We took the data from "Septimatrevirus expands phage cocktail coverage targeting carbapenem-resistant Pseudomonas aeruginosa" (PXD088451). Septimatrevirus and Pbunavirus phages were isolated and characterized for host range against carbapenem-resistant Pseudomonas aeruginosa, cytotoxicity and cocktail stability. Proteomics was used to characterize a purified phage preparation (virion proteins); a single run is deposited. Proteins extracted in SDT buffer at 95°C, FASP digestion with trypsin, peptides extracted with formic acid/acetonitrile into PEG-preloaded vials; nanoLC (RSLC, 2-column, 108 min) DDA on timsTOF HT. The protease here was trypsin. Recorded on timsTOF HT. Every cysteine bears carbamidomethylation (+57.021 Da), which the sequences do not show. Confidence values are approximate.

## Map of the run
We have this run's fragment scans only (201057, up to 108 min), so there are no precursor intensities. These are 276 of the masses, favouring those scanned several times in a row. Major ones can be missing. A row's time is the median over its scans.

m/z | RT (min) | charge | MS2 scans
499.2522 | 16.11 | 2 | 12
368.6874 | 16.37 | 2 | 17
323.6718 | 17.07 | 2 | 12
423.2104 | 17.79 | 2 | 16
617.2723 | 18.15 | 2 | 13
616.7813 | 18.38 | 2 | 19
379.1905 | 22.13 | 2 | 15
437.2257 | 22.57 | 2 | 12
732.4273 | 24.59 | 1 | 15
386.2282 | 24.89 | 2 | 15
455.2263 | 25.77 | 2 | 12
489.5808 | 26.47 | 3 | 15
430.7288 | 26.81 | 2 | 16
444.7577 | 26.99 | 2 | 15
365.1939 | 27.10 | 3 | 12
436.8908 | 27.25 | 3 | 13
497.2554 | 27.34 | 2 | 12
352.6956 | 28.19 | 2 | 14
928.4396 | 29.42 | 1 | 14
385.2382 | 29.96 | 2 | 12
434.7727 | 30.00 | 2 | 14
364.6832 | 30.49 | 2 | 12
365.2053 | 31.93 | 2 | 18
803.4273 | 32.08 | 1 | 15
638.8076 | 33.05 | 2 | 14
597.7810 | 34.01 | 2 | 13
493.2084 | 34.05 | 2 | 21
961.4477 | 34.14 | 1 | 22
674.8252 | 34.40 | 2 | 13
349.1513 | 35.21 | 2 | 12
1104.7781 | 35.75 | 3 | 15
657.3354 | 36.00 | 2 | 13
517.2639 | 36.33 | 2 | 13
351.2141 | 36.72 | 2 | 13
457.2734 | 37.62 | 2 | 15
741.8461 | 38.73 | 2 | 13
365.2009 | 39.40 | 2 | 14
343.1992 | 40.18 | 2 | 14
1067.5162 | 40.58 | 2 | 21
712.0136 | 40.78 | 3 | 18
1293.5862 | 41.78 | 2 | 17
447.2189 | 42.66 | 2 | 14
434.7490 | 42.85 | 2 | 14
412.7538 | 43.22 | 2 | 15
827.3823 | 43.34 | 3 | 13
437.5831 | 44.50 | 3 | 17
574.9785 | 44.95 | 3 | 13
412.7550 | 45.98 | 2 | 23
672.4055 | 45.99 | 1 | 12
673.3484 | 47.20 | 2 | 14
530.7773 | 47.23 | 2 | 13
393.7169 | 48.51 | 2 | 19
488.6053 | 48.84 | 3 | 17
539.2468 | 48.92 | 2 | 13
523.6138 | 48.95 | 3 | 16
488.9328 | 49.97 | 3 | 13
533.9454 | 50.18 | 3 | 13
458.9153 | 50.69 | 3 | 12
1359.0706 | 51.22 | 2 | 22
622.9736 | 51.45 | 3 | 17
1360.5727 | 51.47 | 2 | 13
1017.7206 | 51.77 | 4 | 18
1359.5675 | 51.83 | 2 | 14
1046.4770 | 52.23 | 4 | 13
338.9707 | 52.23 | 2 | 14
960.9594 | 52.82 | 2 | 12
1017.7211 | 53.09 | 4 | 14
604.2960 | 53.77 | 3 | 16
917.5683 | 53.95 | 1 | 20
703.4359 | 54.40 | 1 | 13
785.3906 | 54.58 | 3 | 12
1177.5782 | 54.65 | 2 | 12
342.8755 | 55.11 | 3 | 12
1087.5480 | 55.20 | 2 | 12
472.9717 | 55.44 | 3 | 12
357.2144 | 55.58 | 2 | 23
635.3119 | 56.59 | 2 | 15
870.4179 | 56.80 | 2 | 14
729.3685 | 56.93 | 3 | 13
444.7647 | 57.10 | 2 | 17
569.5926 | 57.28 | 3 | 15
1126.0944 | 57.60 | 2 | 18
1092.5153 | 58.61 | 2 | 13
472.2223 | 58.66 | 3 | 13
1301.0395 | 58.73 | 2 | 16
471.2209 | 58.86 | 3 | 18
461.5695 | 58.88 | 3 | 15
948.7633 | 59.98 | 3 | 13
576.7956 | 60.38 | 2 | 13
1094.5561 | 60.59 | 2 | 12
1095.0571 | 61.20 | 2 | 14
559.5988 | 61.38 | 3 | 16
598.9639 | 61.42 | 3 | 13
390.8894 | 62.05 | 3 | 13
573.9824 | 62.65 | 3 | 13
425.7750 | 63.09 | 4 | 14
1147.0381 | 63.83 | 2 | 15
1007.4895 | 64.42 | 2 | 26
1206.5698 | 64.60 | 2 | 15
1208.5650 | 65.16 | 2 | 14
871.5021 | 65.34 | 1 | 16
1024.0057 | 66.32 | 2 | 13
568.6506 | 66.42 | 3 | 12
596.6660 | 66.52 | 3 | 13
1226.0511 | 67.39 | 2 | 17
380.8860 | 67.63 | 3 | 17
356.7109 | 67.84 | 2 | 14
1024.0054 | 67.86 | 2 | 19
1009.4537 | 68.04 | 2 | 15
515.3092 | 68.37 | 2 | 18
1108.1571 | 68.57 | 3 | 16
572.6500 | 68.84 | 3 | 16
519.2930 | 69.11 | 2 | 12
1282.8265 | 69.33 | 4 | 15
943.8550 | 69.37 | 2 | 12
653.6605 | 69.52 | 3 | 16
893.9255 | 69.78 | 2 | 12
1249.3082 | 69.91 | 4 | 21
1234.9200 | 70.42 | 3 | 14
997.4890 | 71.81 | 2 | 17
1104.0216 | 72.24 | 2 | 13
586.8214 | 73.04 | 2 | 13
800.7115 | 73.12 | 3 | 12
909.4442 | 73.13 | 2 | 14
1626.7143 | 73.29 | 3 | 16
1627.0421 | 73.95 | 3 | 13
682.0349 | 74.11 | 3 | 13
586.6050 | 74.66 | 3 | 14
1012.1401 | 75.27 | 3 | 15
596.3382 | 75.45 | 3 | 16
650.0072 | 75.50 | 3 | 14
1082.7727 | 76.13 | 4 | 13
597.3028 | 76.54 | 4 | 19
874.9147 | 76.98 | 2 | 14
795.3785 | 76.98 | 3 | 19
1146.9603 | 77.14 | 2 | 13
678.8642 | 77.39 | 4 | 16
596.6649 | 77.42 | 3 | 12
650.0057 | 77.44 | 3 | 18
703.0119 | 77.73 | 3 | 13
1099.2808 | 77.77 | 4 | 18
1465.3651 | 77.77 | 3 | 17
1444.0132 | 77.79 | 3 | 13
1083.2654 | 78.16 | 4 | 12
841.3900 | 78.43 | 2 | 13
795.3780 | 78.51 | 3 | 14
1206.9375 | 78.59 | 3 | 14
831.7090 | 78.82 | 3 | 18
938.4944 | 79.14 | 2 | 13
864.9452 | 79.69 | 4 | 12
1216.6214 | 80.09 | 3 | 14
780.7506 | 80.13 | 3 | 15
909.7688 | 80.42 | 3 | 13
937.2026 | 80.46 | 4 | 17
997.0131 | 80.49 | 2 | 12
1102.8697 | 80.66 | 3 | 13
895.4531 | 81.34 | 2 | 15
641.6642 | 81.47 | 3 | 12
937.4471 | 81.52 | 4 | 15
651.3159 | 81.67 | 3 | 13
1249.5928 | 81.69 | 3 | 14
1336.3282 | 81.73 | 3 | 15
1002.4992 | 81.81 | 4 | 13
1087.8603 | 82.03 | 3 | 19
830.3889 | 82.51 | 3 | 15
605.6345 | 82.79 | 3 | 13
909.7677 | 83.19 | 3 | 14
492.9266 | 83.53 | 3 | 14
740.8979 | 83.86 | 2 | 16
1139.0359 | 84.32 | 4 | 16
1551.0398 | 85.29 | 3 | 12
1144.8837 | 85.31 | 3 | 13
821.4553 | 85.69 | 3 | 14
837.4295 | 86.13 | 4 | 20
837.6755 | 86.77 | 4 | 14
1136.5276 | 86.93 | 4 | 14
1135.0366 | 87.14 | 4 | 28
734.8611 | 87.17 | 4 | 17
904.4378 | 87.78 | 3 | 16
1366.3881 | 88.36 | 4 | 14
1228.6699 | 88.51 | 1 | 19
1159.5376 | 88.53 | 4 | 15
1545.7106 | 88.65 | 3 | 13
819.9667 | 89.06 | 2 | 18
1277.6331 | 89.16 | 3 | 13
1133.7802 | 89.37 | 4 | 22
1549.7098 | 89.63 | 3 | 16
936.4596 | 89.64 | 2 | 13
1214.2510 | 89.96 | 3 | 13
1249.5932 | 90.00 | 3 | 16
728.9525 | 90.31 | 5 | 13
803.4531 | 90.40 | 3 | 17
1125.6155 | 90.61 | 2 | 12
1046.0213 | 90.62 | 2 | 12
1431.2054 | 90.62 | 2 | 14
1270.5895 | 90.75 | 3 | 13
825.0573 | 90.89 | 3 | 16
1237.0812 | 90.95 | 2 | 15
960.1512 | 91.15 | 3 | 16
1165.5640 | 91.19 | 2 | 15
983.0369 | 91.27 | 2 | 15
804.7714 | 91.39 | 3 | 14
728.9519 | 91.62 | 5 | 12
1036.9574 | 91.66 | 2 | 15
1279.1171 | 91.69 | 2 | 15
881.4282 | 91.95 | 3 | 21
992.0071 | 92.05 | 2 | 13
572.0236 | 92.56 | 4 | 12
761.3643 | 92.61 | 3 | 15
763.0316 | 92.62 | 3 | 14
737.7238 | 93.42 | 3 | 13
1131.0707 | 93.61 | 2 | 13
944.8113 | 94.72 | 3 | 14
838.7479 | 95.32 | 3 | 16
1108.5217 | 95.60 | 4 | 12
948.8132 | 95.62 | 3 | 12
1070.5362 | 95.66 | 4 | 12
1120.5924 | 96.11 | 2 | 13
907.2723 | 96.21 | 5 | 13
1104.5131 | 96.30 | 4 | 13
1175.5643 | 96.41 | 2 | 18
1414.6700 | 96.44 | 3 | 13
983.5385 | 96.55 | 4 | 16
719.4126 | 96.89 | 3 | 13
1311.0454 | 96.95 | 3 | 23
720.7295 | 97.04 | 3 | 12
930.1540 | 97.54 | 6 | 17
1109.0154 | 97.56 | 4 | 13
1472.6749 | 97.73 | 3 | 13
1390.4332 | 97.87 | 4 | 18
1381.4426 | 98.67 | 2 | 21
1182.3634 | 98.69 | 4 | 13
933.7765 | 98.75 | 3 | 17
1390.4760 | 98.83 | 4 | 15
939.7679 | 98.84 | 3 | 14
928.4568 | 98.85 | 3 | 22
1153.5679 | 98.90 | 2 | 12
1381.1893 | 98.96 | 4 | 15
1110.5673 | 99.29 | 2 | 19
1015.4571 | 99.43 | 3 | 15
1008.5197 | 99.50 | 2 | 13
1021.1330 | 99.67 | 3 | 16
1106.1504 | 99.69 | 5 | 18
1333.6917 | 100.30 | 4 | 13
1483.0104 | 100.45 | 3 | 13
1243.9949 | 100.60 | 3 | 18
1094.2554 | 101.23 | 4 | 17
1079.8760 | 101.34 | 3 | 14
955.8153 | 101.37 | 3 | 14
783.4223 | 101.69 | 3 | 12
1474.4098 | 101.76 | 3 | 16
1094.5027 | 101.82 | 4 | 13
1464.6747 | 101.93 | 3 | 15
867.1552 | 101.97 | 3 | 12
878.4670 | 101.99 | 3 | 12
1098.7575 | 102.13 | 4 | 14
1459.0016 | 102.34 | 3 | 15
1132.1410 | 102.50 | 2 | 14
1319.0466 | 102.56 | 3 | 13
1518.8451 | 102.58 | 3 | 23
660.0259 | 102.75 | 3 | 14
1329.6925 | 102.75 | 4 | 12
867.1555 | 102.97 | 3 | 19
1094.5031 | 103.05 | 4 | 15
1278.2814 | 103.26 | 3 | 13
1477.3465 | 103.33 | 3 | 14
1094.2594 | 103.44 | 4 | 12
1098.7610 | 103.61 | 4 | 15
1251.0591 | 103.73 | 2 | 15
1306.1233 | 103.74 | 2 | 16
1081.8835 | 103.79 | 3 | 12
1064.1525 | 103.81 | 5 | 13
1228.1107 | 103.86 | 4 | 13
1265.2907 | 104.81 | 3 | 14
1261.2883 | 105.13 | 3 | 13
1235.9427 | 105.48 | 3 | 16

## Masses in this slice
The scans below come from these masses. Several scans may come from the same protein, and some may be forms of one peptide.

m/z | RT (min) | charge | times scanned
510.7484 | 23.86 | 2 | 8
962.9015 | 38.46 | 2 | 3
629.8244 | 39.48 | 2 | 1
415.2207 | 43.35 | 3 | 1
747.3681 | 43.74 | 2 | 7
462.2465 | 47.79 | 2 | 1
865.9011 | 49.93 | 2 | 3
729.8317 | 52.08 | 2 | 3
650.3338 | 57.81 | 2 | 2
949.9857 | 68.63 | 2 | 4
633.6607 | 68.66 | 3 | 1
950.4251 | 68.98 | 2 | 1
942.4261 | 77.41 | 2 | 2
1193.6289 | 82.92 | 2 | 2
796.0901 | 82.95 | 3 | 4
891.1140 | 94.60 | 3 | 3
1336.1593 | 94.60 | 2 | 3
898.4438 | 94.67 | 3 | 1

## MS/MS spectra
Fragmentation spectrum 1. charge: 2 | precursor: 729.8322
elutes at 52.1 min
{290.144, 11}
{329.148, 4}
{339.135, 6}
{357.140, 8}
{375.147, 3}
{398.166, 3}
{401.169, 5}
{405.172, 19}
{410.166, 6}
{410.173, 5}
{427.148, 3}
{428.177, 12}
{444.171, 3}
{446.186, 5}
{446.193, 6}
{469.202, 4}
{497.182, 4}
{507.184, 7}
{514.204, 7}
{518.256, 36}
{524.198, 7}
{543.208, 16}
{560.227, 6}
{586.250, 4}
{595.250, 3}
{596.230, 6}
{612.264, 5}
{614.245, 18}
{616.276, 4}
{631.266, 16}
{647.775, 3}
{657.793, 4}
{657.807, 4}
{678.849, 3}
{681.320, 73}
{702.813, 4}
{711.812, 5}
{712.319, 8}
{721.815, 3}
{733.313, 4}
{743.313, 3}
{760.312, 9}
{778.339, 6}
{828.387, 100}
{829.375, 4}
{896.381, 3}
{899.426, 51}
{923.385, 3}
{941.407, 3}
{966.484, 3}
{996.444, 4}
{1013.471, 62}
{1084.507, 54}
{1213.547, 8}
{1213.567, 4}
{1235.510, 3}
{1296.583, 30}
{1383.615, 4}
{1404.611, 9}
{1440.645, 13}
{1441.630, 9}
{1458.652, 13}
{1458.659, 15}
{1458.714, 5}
Fragment ions:
  290.144 y2
  405.172 y3
  518.256 y4
  681.320 y5
  828.387 y6
  899.426 y7
  1013.471 y8
  1084.507 y9
  1213.547 y10
  657.807 y11 2+
  375.147 b4
  446.186 b5
  560.227 b6
  631.266 b7
  778.339 b8
  941.407 b9
  996.444 y8-NH3
  1296.583 y11-H2O
  1383.615 y12-H2O
  357.140 b4-H2O
  428.177 b5-H2O
  543.208 b6-NH3
  614.245 b7-NH3
  760.312 b8-H2O
  923.385 b9-H2O
  1458.652 precursor
Peptide: GSTEANAFYIDDR, very strong, 99%

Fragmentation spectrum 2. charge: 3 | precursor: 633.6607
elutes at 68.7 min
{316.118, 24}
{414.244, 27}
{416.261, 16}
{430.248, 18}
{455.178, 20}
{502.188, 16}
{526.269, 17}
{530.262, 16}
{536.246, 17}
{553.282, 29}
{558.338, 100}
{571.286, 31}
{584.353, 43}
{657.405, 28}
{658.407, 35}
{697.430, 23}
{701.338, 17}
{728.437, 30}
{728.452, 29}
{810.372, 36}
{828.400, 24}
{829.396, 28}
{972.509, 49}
Fragment ions:
  416.261 y3
  558.338 y5
  657.405 y6
  728.437 y7
  972.509 y9
  571.286 b6
  828.400 b8
  553.282 b6-H2O
  810.372 b8-H2O
Peptide: QAQGSVEQVDEAVAALQR, strong, 90%

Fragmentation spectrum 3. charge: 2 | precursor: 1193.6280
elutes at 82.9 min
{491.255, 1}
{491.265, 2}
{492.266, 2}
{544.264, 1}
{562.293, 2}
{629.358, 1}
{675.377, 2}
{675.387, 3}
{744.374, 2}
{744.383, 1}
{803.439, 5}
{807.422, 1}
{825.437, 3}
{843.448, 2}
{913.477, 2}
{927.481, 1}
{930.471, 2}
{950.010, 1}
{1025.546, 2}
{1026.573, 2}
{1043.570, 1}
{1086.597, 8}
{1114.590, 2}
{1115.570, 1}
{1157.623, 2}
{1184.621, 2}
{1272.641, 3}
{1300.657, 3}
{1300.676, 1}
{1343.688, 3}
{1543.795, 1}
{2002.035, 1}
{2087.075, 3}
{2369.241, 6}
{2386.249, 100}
Fragment ions:
  491.255 y4
  562.293 y5
  675.377 y6
  803.439 y7
  1086.597 y10
  1157.623 y11
  1272.641 y12
  1343.688 y13
  1543.795 y15
  2087.075 y20
  629.358 b6
  744.374 b7
  843.448 b8
  930.471 b9
  1043.570 b10
  1114.590 b11
  1300.657 b13
  825.437 b8-H2O
  1025.546 b10-H2O
  1184.621 precursor-H2O 2+
  2386.249 precursor
Peptide: LSVSLEDVSLADAPSVQLASQTR, very strong, 99%

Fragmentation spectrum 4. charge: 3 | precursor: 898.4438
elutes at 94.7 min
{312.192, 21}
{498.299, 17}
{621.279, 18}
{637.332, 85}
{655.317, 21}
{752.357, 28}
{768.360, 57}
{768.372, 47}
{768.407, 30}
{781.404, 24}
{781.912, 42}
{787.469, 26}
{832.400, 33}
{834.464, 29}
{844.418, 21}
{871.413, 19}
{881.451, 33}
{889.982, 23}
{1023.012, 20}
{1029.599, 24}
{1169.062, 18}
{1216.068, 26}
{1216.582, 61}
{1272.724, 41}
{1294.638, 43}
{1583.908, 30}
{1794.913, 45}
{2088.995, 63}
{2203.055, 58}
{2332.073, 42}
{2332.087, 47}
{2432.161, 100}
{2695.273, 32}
Fragment ions:
  637.332 y5
  768.372 y6
  881.451 y7
  1294.638 y12
  781.404 y15 2+
  2088.995 y19
  2203.055 y20
  2332.087 y21
  1216.068 y22 2+
  752.357 b6
  781.912 y15 2+ iso1
Peptide: YVVENFQETPAVGDGLAIMVEAYR with a sodium ion in place of a proton (+21.982 Da) (unlocalised), weak, 40%

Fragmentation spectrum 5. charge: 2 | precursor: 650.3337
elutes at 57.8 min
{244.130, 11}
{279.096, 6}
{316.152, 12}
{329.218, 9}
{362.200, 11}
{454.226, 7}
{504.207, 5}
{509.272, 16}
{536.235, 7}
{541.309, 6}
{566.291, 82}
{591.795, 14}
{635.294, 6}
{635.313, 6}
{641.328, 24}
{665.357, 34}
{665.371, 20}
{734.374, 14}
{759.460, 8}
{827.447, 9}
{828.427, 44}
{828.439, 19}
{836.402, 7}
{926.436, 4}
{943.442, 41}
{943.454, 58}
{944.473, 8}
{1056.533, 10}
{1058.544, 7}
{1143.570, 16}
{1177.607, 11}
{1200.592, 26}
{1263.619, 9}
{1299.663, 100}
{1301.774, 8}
Fragment ions:
  362.200 y3
  509.272 y4
  566.291 y5
  665.357 y6
  828.427 y7
  943.454 y8
  1056.533 y9
  1143.570 y10
  1200.592 y11
  244.130 b3
  635.294 b6
  734.374 b7
  926.436 y8-NH3
  591.795 y11-H2O 2+
  454.226 b5-H2O
  641.328 precursor-H2O 2+
  1299.663 precursor
  279.096 DY internal
  316.152 SLD internal
Peptide: VGSLDYVGFSQK, very strong, 99%

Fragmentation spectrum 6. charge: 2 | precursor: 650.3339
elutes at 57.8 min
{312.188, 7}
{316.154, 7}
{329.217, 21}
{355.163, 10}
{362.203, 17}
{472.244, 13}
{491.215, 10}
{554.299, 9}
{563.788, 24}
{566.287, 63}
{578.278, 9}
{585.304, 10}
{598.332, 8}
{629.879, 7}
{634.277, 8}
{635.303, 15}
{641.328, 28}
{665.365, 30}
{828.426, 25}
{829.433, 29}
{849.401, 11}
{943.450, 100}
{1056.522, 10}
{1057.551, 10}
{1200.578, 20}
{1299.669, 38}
Same precursor as scan 5 and at about the same time. Shared peaks include scan 5's b6, y3, y5, y6, y7, y8, y9 and y11.
Fragment ions:
  362.203 y3
  566.287 y5
  665.365 y6
  828.426 y7
  943.450 y8
  1056.522 y9
  1200.578 y11
  472.244 b5
  635.303 b6
  641.328 precursor-H2O 2+
Peptide: VGSLDYVGFSQK, very strong, 99%

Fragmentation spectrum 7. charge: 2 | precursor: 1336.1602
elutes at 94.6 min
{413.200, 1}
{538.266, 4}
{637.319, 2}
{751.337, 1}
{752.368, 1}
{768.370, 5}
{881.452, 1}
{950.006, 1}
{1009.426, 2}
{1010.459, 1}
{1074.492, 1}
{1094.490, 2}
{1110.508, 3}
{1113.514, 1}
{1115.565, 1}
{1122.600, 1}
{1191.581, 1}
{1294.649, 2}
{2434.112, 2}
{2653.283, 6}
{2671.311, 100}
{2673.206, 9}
Fragment ions:
  538.266 y4
  637.319 y5
  768.370 y6
  881.452 y7
  1122.600 y10
  1294.649 y12
  752.368 b6
  1110.508 b9
  751.337 y6-NH3
  2671.311 precursor
Peptide: YVVENFQETPAVGDGLAIMVEAYR, strong, 90%

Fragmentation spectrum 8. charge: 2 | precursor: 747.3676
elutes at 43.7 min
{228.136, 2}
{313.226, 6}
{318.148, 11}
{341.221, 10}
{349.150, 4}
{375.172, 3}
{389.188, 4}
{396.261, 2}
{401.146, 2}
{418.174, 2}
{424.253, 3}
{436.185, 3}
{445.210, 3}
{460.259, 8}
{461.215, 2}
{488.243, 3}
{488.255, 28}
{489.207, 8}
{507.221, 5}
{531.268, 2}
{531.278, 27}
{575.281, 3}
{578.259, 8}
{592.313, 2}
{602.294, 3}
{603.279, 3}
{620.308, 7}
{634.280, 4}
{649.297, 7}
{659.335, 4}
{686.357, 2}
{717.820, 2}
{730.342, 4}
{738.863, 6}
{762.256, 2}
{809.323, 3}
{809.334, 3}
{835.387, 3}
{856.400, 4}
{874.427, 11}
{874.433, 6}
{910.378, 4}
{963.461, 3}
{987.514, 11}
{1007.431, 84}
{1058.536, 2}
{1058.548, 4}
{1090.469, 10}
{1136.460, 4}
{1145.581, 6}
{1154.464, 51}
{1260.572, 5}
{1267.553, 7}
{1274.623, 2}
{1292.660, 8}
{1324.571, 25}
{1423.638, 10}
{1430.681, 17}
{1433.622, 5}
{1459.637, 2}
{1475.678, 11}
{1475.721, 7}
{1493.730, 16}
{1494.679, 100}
Fragment ions:
  531.278 y5
  659.335 y6
  874.427 y8
  987.514 y9
  1058.548 y10
  1145.581 y11
  1292.660 y12
  349.150 b3
  436.185 b4
  507.221 b5
  620.308 b6
  835.387 b8
  963.461 b9
  856.400 y8-H2O
  1274.623 y12-H2O
  418.174 b4-H2O
  489.207 b5-H2O
  602.294 b6-H2O
  603.279 b6-NH3
  730.342 b7-H2O
  592.313 a6
  738.863 precursor-NH3 2+
  1493.730 precursor
Peptide: SNFSALQSQPDATK, very strong, 99%
Looks chimeric with: AVGIM[Oxidation]PTCAGCDVK, 2+, precursor 747.84. Ions: b3 228.136, b4 341.221, b5 488.255, y5 578.259, y6 649.297, b7 686.357, y7 809.334, y8 910.378, y9 1007.431, y10 1154.464, y11 1267.553, y12 1324.571, y13 1423.638

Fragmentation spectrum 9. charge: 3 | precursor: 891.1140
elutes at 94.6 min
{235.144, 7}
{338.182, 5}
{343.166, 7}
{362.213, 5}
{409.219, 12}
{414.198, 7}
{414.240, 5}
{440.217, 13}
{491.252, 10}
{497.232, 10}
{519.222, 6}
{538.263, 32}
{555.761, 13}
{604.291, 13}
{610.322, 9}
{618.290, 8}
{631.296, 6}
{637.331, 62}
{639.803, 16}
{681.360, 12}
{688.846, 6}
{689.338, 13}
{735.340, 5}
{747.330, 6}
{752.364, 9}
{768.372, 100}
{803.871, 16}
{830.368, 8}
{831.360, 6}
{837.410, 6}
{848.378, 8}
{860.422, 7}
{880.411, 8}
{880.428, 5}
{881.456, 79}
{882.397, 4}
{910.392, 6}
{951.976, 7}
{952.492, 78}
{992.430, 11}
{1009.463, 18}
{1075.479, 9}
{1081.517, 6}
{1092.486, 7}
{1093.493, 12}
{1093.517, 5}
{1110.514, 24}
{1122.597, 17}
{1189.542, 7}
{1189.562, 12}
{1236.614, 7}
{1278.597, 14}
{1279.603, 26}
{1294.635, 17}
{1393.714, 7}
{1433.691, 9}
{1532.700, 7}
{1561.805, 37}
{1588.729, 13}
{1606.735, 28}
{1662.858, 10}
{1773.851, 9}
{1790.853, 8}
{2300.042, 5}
The same neutral mass as scan 7, in a different charge state and at about the same time. Recurring here: scan 7's b6, b9, y4, y5, y6, y7, y10 and y12.
Fragment ions:
  338.182 y2
  409.219 y3
  538.263 y4
  637.331 y5
  768.372 y6
  881.456 y7
  952.492 y8
  1122.597 y10
  1294.635 y12
  1393.714 y13
  1561.805 y15
  1662.858 y16
  362.213 b3
  491.252 b4
  752.364 b6
  880.428 b7
  1009.463 b8
  1110.514 b9
  1278.597 b11
  1606.735 b15
  1790.853 b17
  688.846 y13-NH3 2+
  951.976 y18-NH3 2+
  735.340 b6-NH3
  992.430 b8-NH3
  1092.486 b9-H2O
  1093.493 b9-NH3
  1189.562 b10-H2O
  1532.700 b14-NH3
  1588.729 b15-H2O
  1773.851 b17-NH3
  235.144 a2
  440.217 PAVGD internal
  497.232 PAVGDG internal
  519.222 ENFQ internal
Peptide: YVVENFQETPAVGDGLAIMVEAYR, very strong, 99%

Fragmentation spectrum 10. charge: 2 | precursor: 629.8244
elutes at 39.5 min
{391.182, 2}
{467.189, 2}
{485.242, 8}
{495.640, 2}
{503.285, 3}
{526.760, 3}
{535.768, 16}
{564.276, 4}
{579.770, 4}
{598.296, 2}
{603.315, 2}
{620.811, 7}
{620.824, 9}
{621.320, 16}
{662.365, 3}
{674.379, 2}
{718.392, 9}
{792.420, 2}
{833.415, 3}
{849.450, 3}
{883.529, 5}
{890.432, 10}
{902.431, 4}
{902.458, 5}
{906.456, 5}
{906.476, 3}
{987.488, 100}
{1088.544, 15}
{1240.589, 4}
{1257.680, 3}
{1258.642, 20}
Fragment ions:
  503.285 y5
  718.392 y8
  833.415 y9
  890.432 y10
  987.488 y11
  1088.544 y12
  485.242 y11-H2O 2+
  535.768 y12-H2O 2+
  564.276 y13-H2O 2+
  620.824 precursor-H2O 2+
  621.320 precursor-NH3 2+
  1258.642 precursor
Peptide: IGTPGDGGTGLSAR, strong, 90%

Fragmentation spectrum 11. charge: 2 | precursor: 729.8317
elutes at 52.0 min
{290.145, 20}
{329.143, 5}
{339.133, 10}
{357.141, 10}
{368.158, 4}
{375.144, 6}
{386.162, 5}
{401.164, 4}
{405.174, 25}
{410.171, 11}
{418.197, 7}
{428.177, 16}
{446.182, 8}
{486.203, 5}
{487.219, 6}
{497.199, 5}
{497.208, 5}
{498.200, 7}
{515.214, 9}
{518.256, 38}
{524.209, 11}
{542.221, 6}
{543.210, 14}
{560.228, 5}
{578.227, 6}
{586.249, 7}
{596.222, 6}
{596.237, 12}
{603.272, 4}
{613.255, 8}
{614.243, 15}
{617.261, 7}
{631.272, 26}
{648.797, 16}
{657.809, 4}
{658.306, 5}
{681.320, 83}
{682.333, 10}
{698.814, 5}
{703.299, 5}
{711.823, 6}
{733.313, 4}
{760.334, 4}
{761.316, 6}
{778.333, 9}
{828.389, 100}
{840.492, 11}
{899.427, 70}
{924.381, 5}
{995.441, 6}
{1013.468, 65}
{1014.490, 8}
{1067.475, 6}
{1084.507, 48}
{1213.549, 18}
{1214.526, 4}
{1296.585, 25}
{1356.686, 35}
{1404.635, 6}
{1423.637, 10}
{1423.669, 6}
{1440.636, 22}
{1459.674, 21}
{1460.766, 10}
The same precursor as scan 1 and at about the same time. The peaks in common include scan 1's y4, y5, y6, y7, y8, y9, y10 and y11 2+.
Fragment ions:
  290.145 y2
  405.174 y3
  518.256 y4
  681.320 y5
  828.389 y6
  899.427 y7
  1013.468 y8
  1084.507 y9
  1213.549 y10
  657.809 y11 2+
  446.182 b5
  560.228 b6
  631.272 b7
  778.333 b8
  1067.475 y9-NH3
  1296.585 y11-H2O
  648.797 y11-H2O 2+
  357.141 b4-H2O
  428.177 b5-H2O
  542.221 b6-H2O
  543.210 b6-NH3
  613.255 b7-H2O
  614.243 b7-NH3
  760.334 b8-H2O
  761.316 b8-NH3
  924.381 b9-NH3
  603.272 a7
  658.306 y11 2+ iso1
Peptide: GSTEANAFYIDDR, very strong, 99%

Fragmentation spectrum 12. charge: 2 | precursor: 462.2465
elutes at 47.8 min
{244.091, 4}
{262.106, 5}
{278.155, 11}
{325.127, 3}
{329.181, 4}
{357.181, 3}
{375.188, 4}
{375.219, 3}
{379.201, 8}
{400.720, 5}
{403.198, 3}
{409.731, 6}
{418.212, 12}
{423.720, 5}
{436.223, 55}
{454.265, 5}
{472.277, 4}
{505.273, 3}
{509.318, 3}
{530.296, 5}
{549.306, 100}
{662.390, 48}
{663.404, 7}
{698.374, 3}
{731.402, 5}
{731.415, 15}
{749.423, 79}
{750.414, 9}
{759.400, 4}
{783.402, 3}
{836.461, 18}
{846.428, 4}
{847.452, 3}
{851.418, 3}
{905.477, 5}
Fragment ions:
  278.155 y2
  379.201 y3
  436.223 y4
  549.306 y5
  662.390 y6
  749.423 y7
  375.219 y7 2+
  836.461 y8
  262.106 b3
  375.188 b4
  418.212 y4-H2O
  731.415 y7-H2O
  409.731 y8-H2O 2+
  244.091 b3-H2O
  357.181 b4-H2O
Peptide: SSSLLGTMK, very strong, 99%

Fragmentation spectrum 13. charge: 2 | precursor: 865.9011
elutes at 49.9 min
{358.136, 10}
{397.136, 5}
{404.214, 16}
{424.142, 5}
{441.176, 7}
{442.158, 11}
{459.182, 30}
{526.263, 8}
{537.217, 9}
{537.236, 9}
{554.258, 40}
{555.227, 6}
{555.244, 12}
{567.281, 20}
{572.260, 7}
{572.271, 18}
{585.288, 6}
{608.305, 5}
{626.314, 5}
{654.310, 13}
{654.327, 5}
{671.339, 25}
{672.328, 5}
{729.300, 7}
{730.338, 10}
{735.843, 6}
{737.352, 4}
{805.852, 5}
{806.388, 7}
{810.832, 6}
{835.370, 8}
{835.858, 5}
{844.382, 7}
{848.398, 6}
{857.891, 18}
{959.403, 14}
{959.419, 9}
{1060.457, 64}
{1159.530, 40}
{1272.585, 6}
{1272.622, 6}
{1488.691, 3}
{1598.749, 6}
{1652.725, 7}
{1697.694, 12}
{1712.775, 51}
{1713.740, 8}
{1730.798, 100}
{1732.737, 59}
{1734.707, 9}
Fragment ions:
  404.214 y4
  567.281 y5
  730.338 y6
  844.382 y7
  959.403 y8
  1060.457 y9
  1159.530 y10
  1272.622 y11
  1488.691 y13
  358.136 b3
  459.182 b4
  572.271 b5
  671.339 b6
  735.843 y13-H2O 2+
  1598.749 y14-H2O
  441.176 b4-H2O
  442.158 b4-NH3
  554.258 b5-H2O
  555.244 b5-NH3
  654.310 b6-NH3
  1730.798 precursor
Peptide: NQDTLVTDNYYEAGK, very strong, 99%

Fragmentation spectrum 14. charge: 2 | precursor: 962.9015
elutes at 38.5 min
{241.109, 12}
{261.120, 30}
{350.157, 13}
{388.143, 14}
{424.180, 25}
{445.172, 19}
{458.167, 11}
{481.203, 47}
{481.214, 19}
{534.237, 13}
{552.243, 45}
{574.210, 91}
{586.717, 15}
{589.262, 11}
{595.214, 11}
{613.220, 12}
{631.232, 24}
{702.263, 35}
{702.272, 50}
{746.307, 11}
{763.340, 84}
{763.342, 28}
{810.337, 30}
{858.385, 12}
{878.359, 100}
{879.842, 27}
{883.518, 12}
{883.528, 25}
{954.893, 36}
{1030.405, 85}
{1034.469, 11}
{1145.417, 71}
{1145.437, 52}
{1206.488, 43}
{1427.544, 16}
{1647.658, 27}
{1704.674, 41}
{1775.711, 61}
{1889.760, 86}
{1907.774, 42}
Fragment ions: -
Peptide: no peptide assigned

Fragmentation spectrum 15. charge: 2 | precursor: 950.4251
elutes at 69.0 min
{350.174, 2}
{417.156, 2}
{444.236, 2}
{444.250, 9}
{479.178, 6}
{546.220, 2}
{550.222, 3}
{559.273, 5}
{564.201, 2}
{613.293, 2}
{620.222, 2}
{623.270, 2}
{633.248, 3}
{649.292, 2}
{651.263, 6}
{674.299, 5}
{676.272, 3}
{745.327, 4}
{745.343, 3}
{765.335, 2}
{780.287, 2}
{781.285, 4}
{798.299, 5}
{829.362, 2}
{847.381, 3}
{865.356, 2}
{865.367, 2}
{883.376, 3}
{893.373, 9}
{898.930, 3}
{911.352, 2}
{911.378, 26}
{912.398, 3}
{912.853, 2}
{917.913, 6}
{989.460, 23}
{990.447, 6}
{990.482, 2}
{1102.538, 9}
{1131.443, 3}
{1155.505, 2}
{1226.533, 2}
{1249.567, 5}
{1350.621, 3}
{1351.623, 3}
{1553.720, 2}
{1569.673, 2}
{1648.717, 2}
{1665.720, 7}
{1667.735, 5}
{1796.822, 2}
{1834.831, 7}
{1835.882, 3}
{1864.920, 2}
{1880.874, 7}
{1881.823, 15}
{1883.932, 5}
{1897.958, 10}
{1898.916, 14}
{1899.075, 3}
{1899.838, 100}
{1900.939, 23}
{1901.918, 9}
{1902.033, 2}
Fragment ions:
  444.250 y4
  559.273 y5
  674.299 y6
  745.343 y7
  989.460 y9
  1102.538 y10
  1249.567 y11
  1350.621 y12
  1665.720 y15
  479.178 b4
  550.222 b5
  651.263 b6
  798.299 b7
  911.378 b8
  1155.505 b10
  1226.533 b11
  1648.717 y15-NH3
  633.248 b6-H2O
  780.287 b7-H2O
  847.381 b8-CH4SO
  893.373 b8-H2O
  623.270 a6
  1899.838 precursor
  546.220 PFADD internal
  1351.623 y12 iso1
Peptide: SFDEATM[Oxidation]LPFADDPEAK, very strong, 99%

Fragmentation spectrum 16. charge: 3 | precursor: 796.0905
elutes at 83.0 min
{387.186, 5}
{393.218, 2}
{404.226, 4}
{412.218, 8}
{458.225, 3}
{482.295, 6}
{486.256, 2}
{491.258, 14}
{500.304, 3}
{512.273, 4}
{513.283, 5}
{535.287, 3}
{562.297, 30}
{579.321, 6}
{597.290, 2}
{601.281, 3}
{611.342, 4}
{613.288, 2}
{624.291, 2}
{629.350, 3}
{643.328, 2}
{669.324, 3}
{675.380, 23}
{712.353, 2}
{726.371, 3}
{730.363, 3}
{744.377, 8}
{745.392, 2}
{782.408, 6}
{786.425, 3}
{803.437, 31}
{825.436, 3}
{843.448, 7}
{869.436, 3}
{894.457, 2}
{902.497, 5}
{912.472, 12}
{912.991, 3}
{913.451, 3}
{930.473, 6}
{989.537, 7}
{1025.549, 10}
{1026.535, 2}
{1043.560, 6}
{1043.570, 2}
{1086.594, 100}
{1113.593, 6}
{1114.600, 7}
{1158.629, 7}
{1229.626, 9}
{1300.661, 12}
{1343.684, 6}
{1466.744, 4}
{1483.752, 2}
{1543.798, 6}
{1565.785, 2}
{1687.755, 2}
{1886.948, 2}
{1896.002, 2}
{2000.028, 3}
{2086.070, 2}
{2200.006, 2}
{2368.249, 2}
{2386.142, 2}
The same neutral mass as scan 3, in a different charge state and at about the same time. Recurring here: scan 3's b13, y4, y5, y6, y7, y10, y13 and y15.
Fragment ions:
  404.226 y3
  491.258 y4
  562.297 y5
  675.380 y6
  803.437 y7
  902.497 y8
  989.537 y9
  1086.594 y10
  579.321 y11 2+
  1343.684 y13
  1543.798 y15
  1886.948 y18
  2000.028 y19
  500.304 b5
  629.350 b6
  744.377 b7
  843.448 b8
  930.473 b9
  1043.560 b10
  1114.600 b11
  1229.626 b12
  1300.661 b13
  1896.002 b19
  393.218 y7-H2O 2+
  535.287 y10-NH3 2+
  482.295 b5-H2O
  611.342 b6-H2O
  726.371 b7-H2O
  825.436 b8-H2O
  912.472 b9-H2O
  1025.549 b10-H2O
  1466.744 b15-H2O
  387.186 SLAD internal
  412.218 PSVQ internal
Peptide: LSVSLEDVSLADAPSVQLASQTR, very strong, 99%

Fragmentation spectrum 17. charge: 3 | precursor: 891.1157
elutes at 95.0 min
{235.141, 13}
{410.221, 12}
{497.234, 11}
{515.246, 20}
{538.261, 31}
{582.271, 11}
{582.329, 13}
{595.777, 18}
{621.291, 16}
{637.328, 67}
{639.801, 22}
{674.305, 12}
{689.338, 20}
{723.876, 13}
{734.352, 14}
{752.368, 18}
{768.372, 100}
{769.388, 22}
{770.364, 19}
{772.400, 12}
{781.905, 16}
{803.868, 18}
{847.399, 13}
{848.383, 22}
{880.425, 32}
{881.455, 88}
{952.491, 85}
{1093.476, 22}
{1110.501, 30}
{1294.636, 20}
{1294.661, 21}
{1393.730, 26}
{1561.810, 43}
The same precursor as scan 9 and at about the same time. Shared peaks include scan 9's y4, y5, y6, y7, y8, y12, y13 and y15.
Fragment ions:
  538.261 y4
  637.328 y5
  768.372 y6
  881.455 y7
  952.491 y8
  1294.636 y12
  1393.730 y13
  1561.810 y15
  752.368 b6
  880.425 b7
  1110.501 b9
  723.876 y14-H2O 2+
  772.400 y15-H2O 2+
  734.352 b6-H2O
  1093.476 b9-NH3
  235.141 a2
  497.234 PAVGDG internal
Peptide: YVVENFQETPAVGDGLAIMVEAYR, strong, 90%

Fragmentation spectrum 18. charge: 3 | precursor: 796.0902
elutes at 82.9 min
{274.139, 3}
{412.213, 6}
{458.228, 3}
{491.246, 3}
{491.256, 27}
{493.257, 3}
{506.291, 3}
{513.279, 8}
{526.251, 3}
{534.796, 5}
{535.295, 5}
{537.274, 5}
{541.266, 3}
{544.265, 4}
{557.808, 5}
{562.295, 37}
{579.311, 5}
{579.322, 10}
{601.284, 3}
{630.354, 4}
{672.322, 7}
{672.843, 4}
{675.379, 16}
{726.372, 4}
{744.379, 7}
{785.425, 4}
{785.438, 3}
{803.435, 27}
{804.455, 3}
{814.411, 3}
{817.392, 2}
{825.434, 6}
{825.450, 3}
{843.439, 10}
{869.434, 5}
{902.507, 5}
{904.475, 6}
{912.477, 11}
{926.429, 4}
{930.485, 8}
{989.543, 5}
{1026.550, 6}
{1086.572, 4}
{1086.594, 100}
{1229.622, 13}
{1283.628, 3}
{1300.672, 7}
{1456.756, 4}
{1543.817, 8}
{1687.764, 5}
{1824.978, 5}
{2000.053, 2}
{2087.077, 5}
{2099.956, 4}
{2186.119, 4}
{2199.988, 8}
Same precursor as scan 16 and at about the same time. The peaks in common include that scan's y6, y7, y8, y9, y10, y11 2+, y15 and y19.
Fragment ions:
  491.256 y4
  562.295 y5
  675.379 y6
  803.435 y7
  902.507 y8
  989.543 y9
  1086.594 y10
  579.322 y11 2+
  1456.756 y14
  1543.817 y15
  2000.053 y19
  2087.077 y20
  2186.119 y21
  744.379 b7
  843.439 b8
  930.485 b9
  1229.622 b12
  1300.672 b13
  1824.978 b18
  785.425 y7-H2O
  534.796 y10-H2O 2+
  535.295 y10-NH3 2+
  726.372 b7-H2O
  825.434 b8-H2O
  912.477 b9-H2O
  274.139 SVS internal
Peptide: LSVSLEDVSLADAPSVQLASQTR, very strong, 99%

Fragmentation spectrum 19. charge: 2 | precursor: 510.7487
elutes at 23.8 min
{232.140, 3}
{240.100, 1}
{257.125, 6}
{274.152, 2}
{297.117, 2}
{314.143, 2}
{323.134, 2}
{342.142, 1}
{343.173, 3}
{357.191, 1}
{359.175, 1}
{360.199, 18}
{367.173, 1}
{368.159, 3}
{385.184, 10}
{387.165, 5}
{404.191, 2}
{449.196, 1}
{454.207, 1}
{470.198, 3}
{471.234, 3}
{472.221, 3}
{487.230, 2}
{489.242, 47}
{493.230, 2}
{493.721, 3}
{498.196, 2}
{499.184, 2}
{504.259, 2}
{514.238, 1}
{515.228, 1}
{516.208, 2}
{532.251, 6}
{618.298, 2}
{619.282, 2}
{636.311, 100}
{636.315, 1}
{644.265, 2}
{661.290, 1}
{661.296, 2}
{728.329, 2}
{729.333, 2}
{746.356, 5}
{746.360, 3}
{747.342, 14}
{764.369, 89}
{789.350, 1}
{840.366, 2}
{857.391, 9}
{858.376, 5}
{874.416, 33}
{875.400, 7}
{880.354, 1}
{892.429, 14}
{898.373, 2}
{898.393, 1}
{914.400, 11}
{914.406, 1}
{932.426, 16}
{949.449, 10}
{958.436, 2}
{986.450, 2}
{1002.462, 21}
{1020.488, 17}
Fragment ions:
  232.140 y2
  360.199 y3
  489.242 y4
  636.311 y5
  764.369 y6
  892.429 y7
  949.449 y8
  257.125 b3
  385.184 b4
  532.251 b5
  661.296 b6
  789.350 b7
  343.173 y3-NH3
  471.234 y4-H2O
  472.221 y4-NH3
  618.298 y5-H2O
  619.282 y5-NH3
  746.360 y6-H2O
  747.342 y6-NH3
  874.416 y7-H2O
  875.400 y7-NH3
  932.426 y8-NH3
  240.100 b3-NH3
  367.173 b4-H2O
  368.159 b4-NH3
  514.238 b5-H2O
  515.228 b5-NH3
  644.265 b6-NH3
  357.191 a4
  504.259 a5
  1020.488 precursor
  314.143 GQQ internal
  404.191 QQF internal
Peptide: AGQQFEQGR, very strong, 99%

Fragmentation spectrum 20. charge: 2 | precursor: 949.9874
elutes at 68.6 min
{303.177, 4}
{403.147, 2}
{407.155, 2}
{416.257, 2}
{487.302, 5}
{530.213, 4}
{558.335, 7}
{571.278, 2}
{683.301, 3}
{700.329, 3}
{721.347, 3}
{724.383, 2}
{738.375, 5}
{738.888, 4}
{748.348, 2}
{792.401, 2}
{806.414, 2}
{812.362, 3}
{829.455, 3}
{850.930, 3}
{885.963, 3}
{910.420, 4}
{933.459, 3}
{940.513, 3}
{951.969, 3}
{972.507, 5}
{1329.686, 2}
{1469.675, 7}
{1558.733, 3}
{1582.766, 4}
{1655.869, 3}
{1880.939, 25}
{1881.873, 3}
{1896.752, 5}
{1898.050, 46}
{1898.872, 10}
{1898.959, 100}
Same neutral mass as scan 2, in a different charge state and at about the same time. The peaks in common include scan 2's b6, y3, y5 and y9.
Fragment ions:
  303.177 y2
  416.257 y3
  487.302 y4
  558.335 y5
  972.507 y9
  885.963 y17 2+
  571.278 b6
  700.329 b7
  683.301 b7-NH3
  910.420 b9-NH3
  1898.959 precursor
Peptide: QAQGSVEQVDEAVAALQR, strong, 90%

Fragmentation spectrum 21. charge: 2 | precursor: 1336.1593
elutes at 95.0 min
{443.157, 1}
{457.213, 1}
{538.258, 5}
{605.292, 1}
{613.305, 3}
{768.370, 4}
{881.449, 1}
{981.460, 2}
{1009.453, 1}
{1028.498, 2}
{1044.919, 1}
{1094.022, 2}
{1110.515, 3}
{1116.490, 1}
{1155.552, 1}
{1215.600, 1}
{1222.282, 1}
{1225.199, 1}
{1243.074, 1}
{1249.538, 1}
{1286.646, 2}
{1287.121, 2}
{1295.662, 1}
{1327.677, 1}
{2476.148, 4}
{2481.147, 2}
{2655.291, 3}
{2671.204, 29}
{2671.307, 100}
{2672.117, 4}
Same precursor as scan 7 and at about the same time. Recurring here: scan 7's b9, y4, y6 and y7.
Fragment ions:
  538.258 y4
  768.370 y6
  881.449 y7
  1155.552 y21 2+
  605.292 b5
  1009.453 b8
  1110.515 b9
  981.460 a8
  2671.307 precursor
Peptide: YVVENFQETPAVGDGLAIMVEAYR, strong, 90%

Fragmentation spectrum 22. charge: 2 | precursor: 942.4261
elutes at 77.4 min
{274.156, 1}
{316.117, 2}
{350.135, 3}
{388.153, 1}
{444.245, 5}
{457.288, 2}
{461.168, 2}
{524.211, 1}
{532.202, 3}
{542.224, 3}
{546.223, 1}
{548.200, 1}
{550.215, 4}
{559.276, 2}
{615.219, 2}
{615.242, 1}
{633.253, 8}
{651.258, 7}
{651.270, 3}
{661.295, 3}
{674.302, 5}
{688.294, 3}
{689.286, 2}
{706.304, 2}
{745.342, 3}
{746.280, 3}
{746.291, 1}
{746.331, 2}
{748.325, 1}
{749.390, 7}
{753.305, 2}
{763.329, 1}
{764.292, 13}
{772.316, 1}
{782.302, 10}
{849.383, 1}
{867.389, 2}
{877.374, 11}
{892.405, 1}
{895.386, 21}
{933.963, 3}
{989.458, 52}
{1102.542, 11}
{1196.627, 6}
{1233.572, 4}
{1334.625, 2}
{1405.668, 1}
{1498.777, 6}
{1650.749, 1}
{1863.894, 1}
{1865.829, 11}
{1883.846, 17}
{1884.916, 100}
Relative to scan 15, the neutral mass is about 16.00 Da lighter. Shared peaks include that scan's b5, b6, y4, y5, y6, y7, y9 and y10. Moved by the same mass: that scan's b7 to 782.302, b8 to 895.386, y11 to 1233.572, y12 to 1334.625.
Fragment ions:
  444.245 y4
  559.276 y5
  674.302 y6
  745.342 y7
  892.405 y8
  989.458 y9
  1102.542 y10
  1233.572 y11
  1334.625 y12
  1405.668 y13
  350.135 b3
  550.215 b5
  651.258 b6
  782.302 b7
  895.386 b8
  461.168 b4-H2O
  532.202 b5-H2O
  633.253 b6-H2O
  764.292 b7-H2O
  877.374 b8-H2O
  867.389 a8
  1883.846 precursor
  316.117 DEA internal
  546.223 PFADD internal
Peptide: SFDEATMLPFADDPEAK, very strong, 99%

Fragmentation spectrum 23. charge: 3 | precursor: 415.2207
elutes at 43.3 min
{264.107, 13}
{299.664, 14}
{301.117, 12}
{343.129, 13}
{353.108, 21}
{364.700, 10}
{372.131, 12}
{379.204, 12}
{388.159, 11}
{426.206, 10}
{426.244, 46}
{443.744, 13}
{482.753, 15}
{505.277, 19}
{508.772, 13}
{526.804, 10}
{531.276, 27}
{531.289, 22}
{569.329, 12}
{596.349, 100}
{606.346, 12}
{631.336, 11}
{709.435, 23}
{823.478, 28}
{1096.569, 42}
Fragment ions:
  426.244 y4
  596.349 y6
  709.435 y7
  823.478 y8
  505.277 y10 2+
  1096.569 y11
Peptide: FSGENLGIHAAK, very strong, 99%

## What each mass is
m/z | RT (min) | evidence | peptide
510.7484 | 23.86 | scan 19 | AGQQFEQGR
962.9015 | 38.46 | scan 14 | unknown
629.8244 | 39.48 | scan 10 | IGTPGDGGTGLSAR
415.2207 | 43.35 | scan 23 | FSGENLGIHAAK
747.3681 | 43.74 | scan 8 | SNFSALQSQPDATK
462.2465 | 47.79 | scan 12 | SSSLLGTMK
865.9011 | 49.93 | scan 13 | NQDTLVTDNYYEAGK
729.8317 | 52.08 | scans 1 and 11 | GSTEANAFYIDDR
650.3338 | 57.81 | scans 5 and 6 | VGSLDYVGFSQK
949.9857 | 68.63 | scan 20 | QAQGSVEQVDEAVAALQR
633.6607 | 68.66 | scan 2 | QAQGSVEQVDEAVAALQR
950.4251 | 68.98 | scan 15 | SFDEATM[Oxidation]LPFADDPEAK
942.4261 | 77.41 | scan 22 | SFDEATMLPFADDPEAK
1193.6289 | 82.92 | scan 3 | LSVSLEDVSLADAPSVQLASQTR
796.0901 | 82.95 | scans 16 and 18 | LSVSLEDVSLADAPSVQLASQTR
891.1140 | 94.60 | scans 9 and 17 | YVVENFQETPAVGDGLAIMVEAYR
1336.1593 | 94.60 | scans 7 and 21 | YVVENFQETPAVGDGLAIMVEAYR
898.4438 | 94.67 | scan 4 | YVVENFQETPAVGDGLAIMVEAYR, carrying a sodium ion in place of a proton (+21.982 Da) at an undetermined site (only a guess)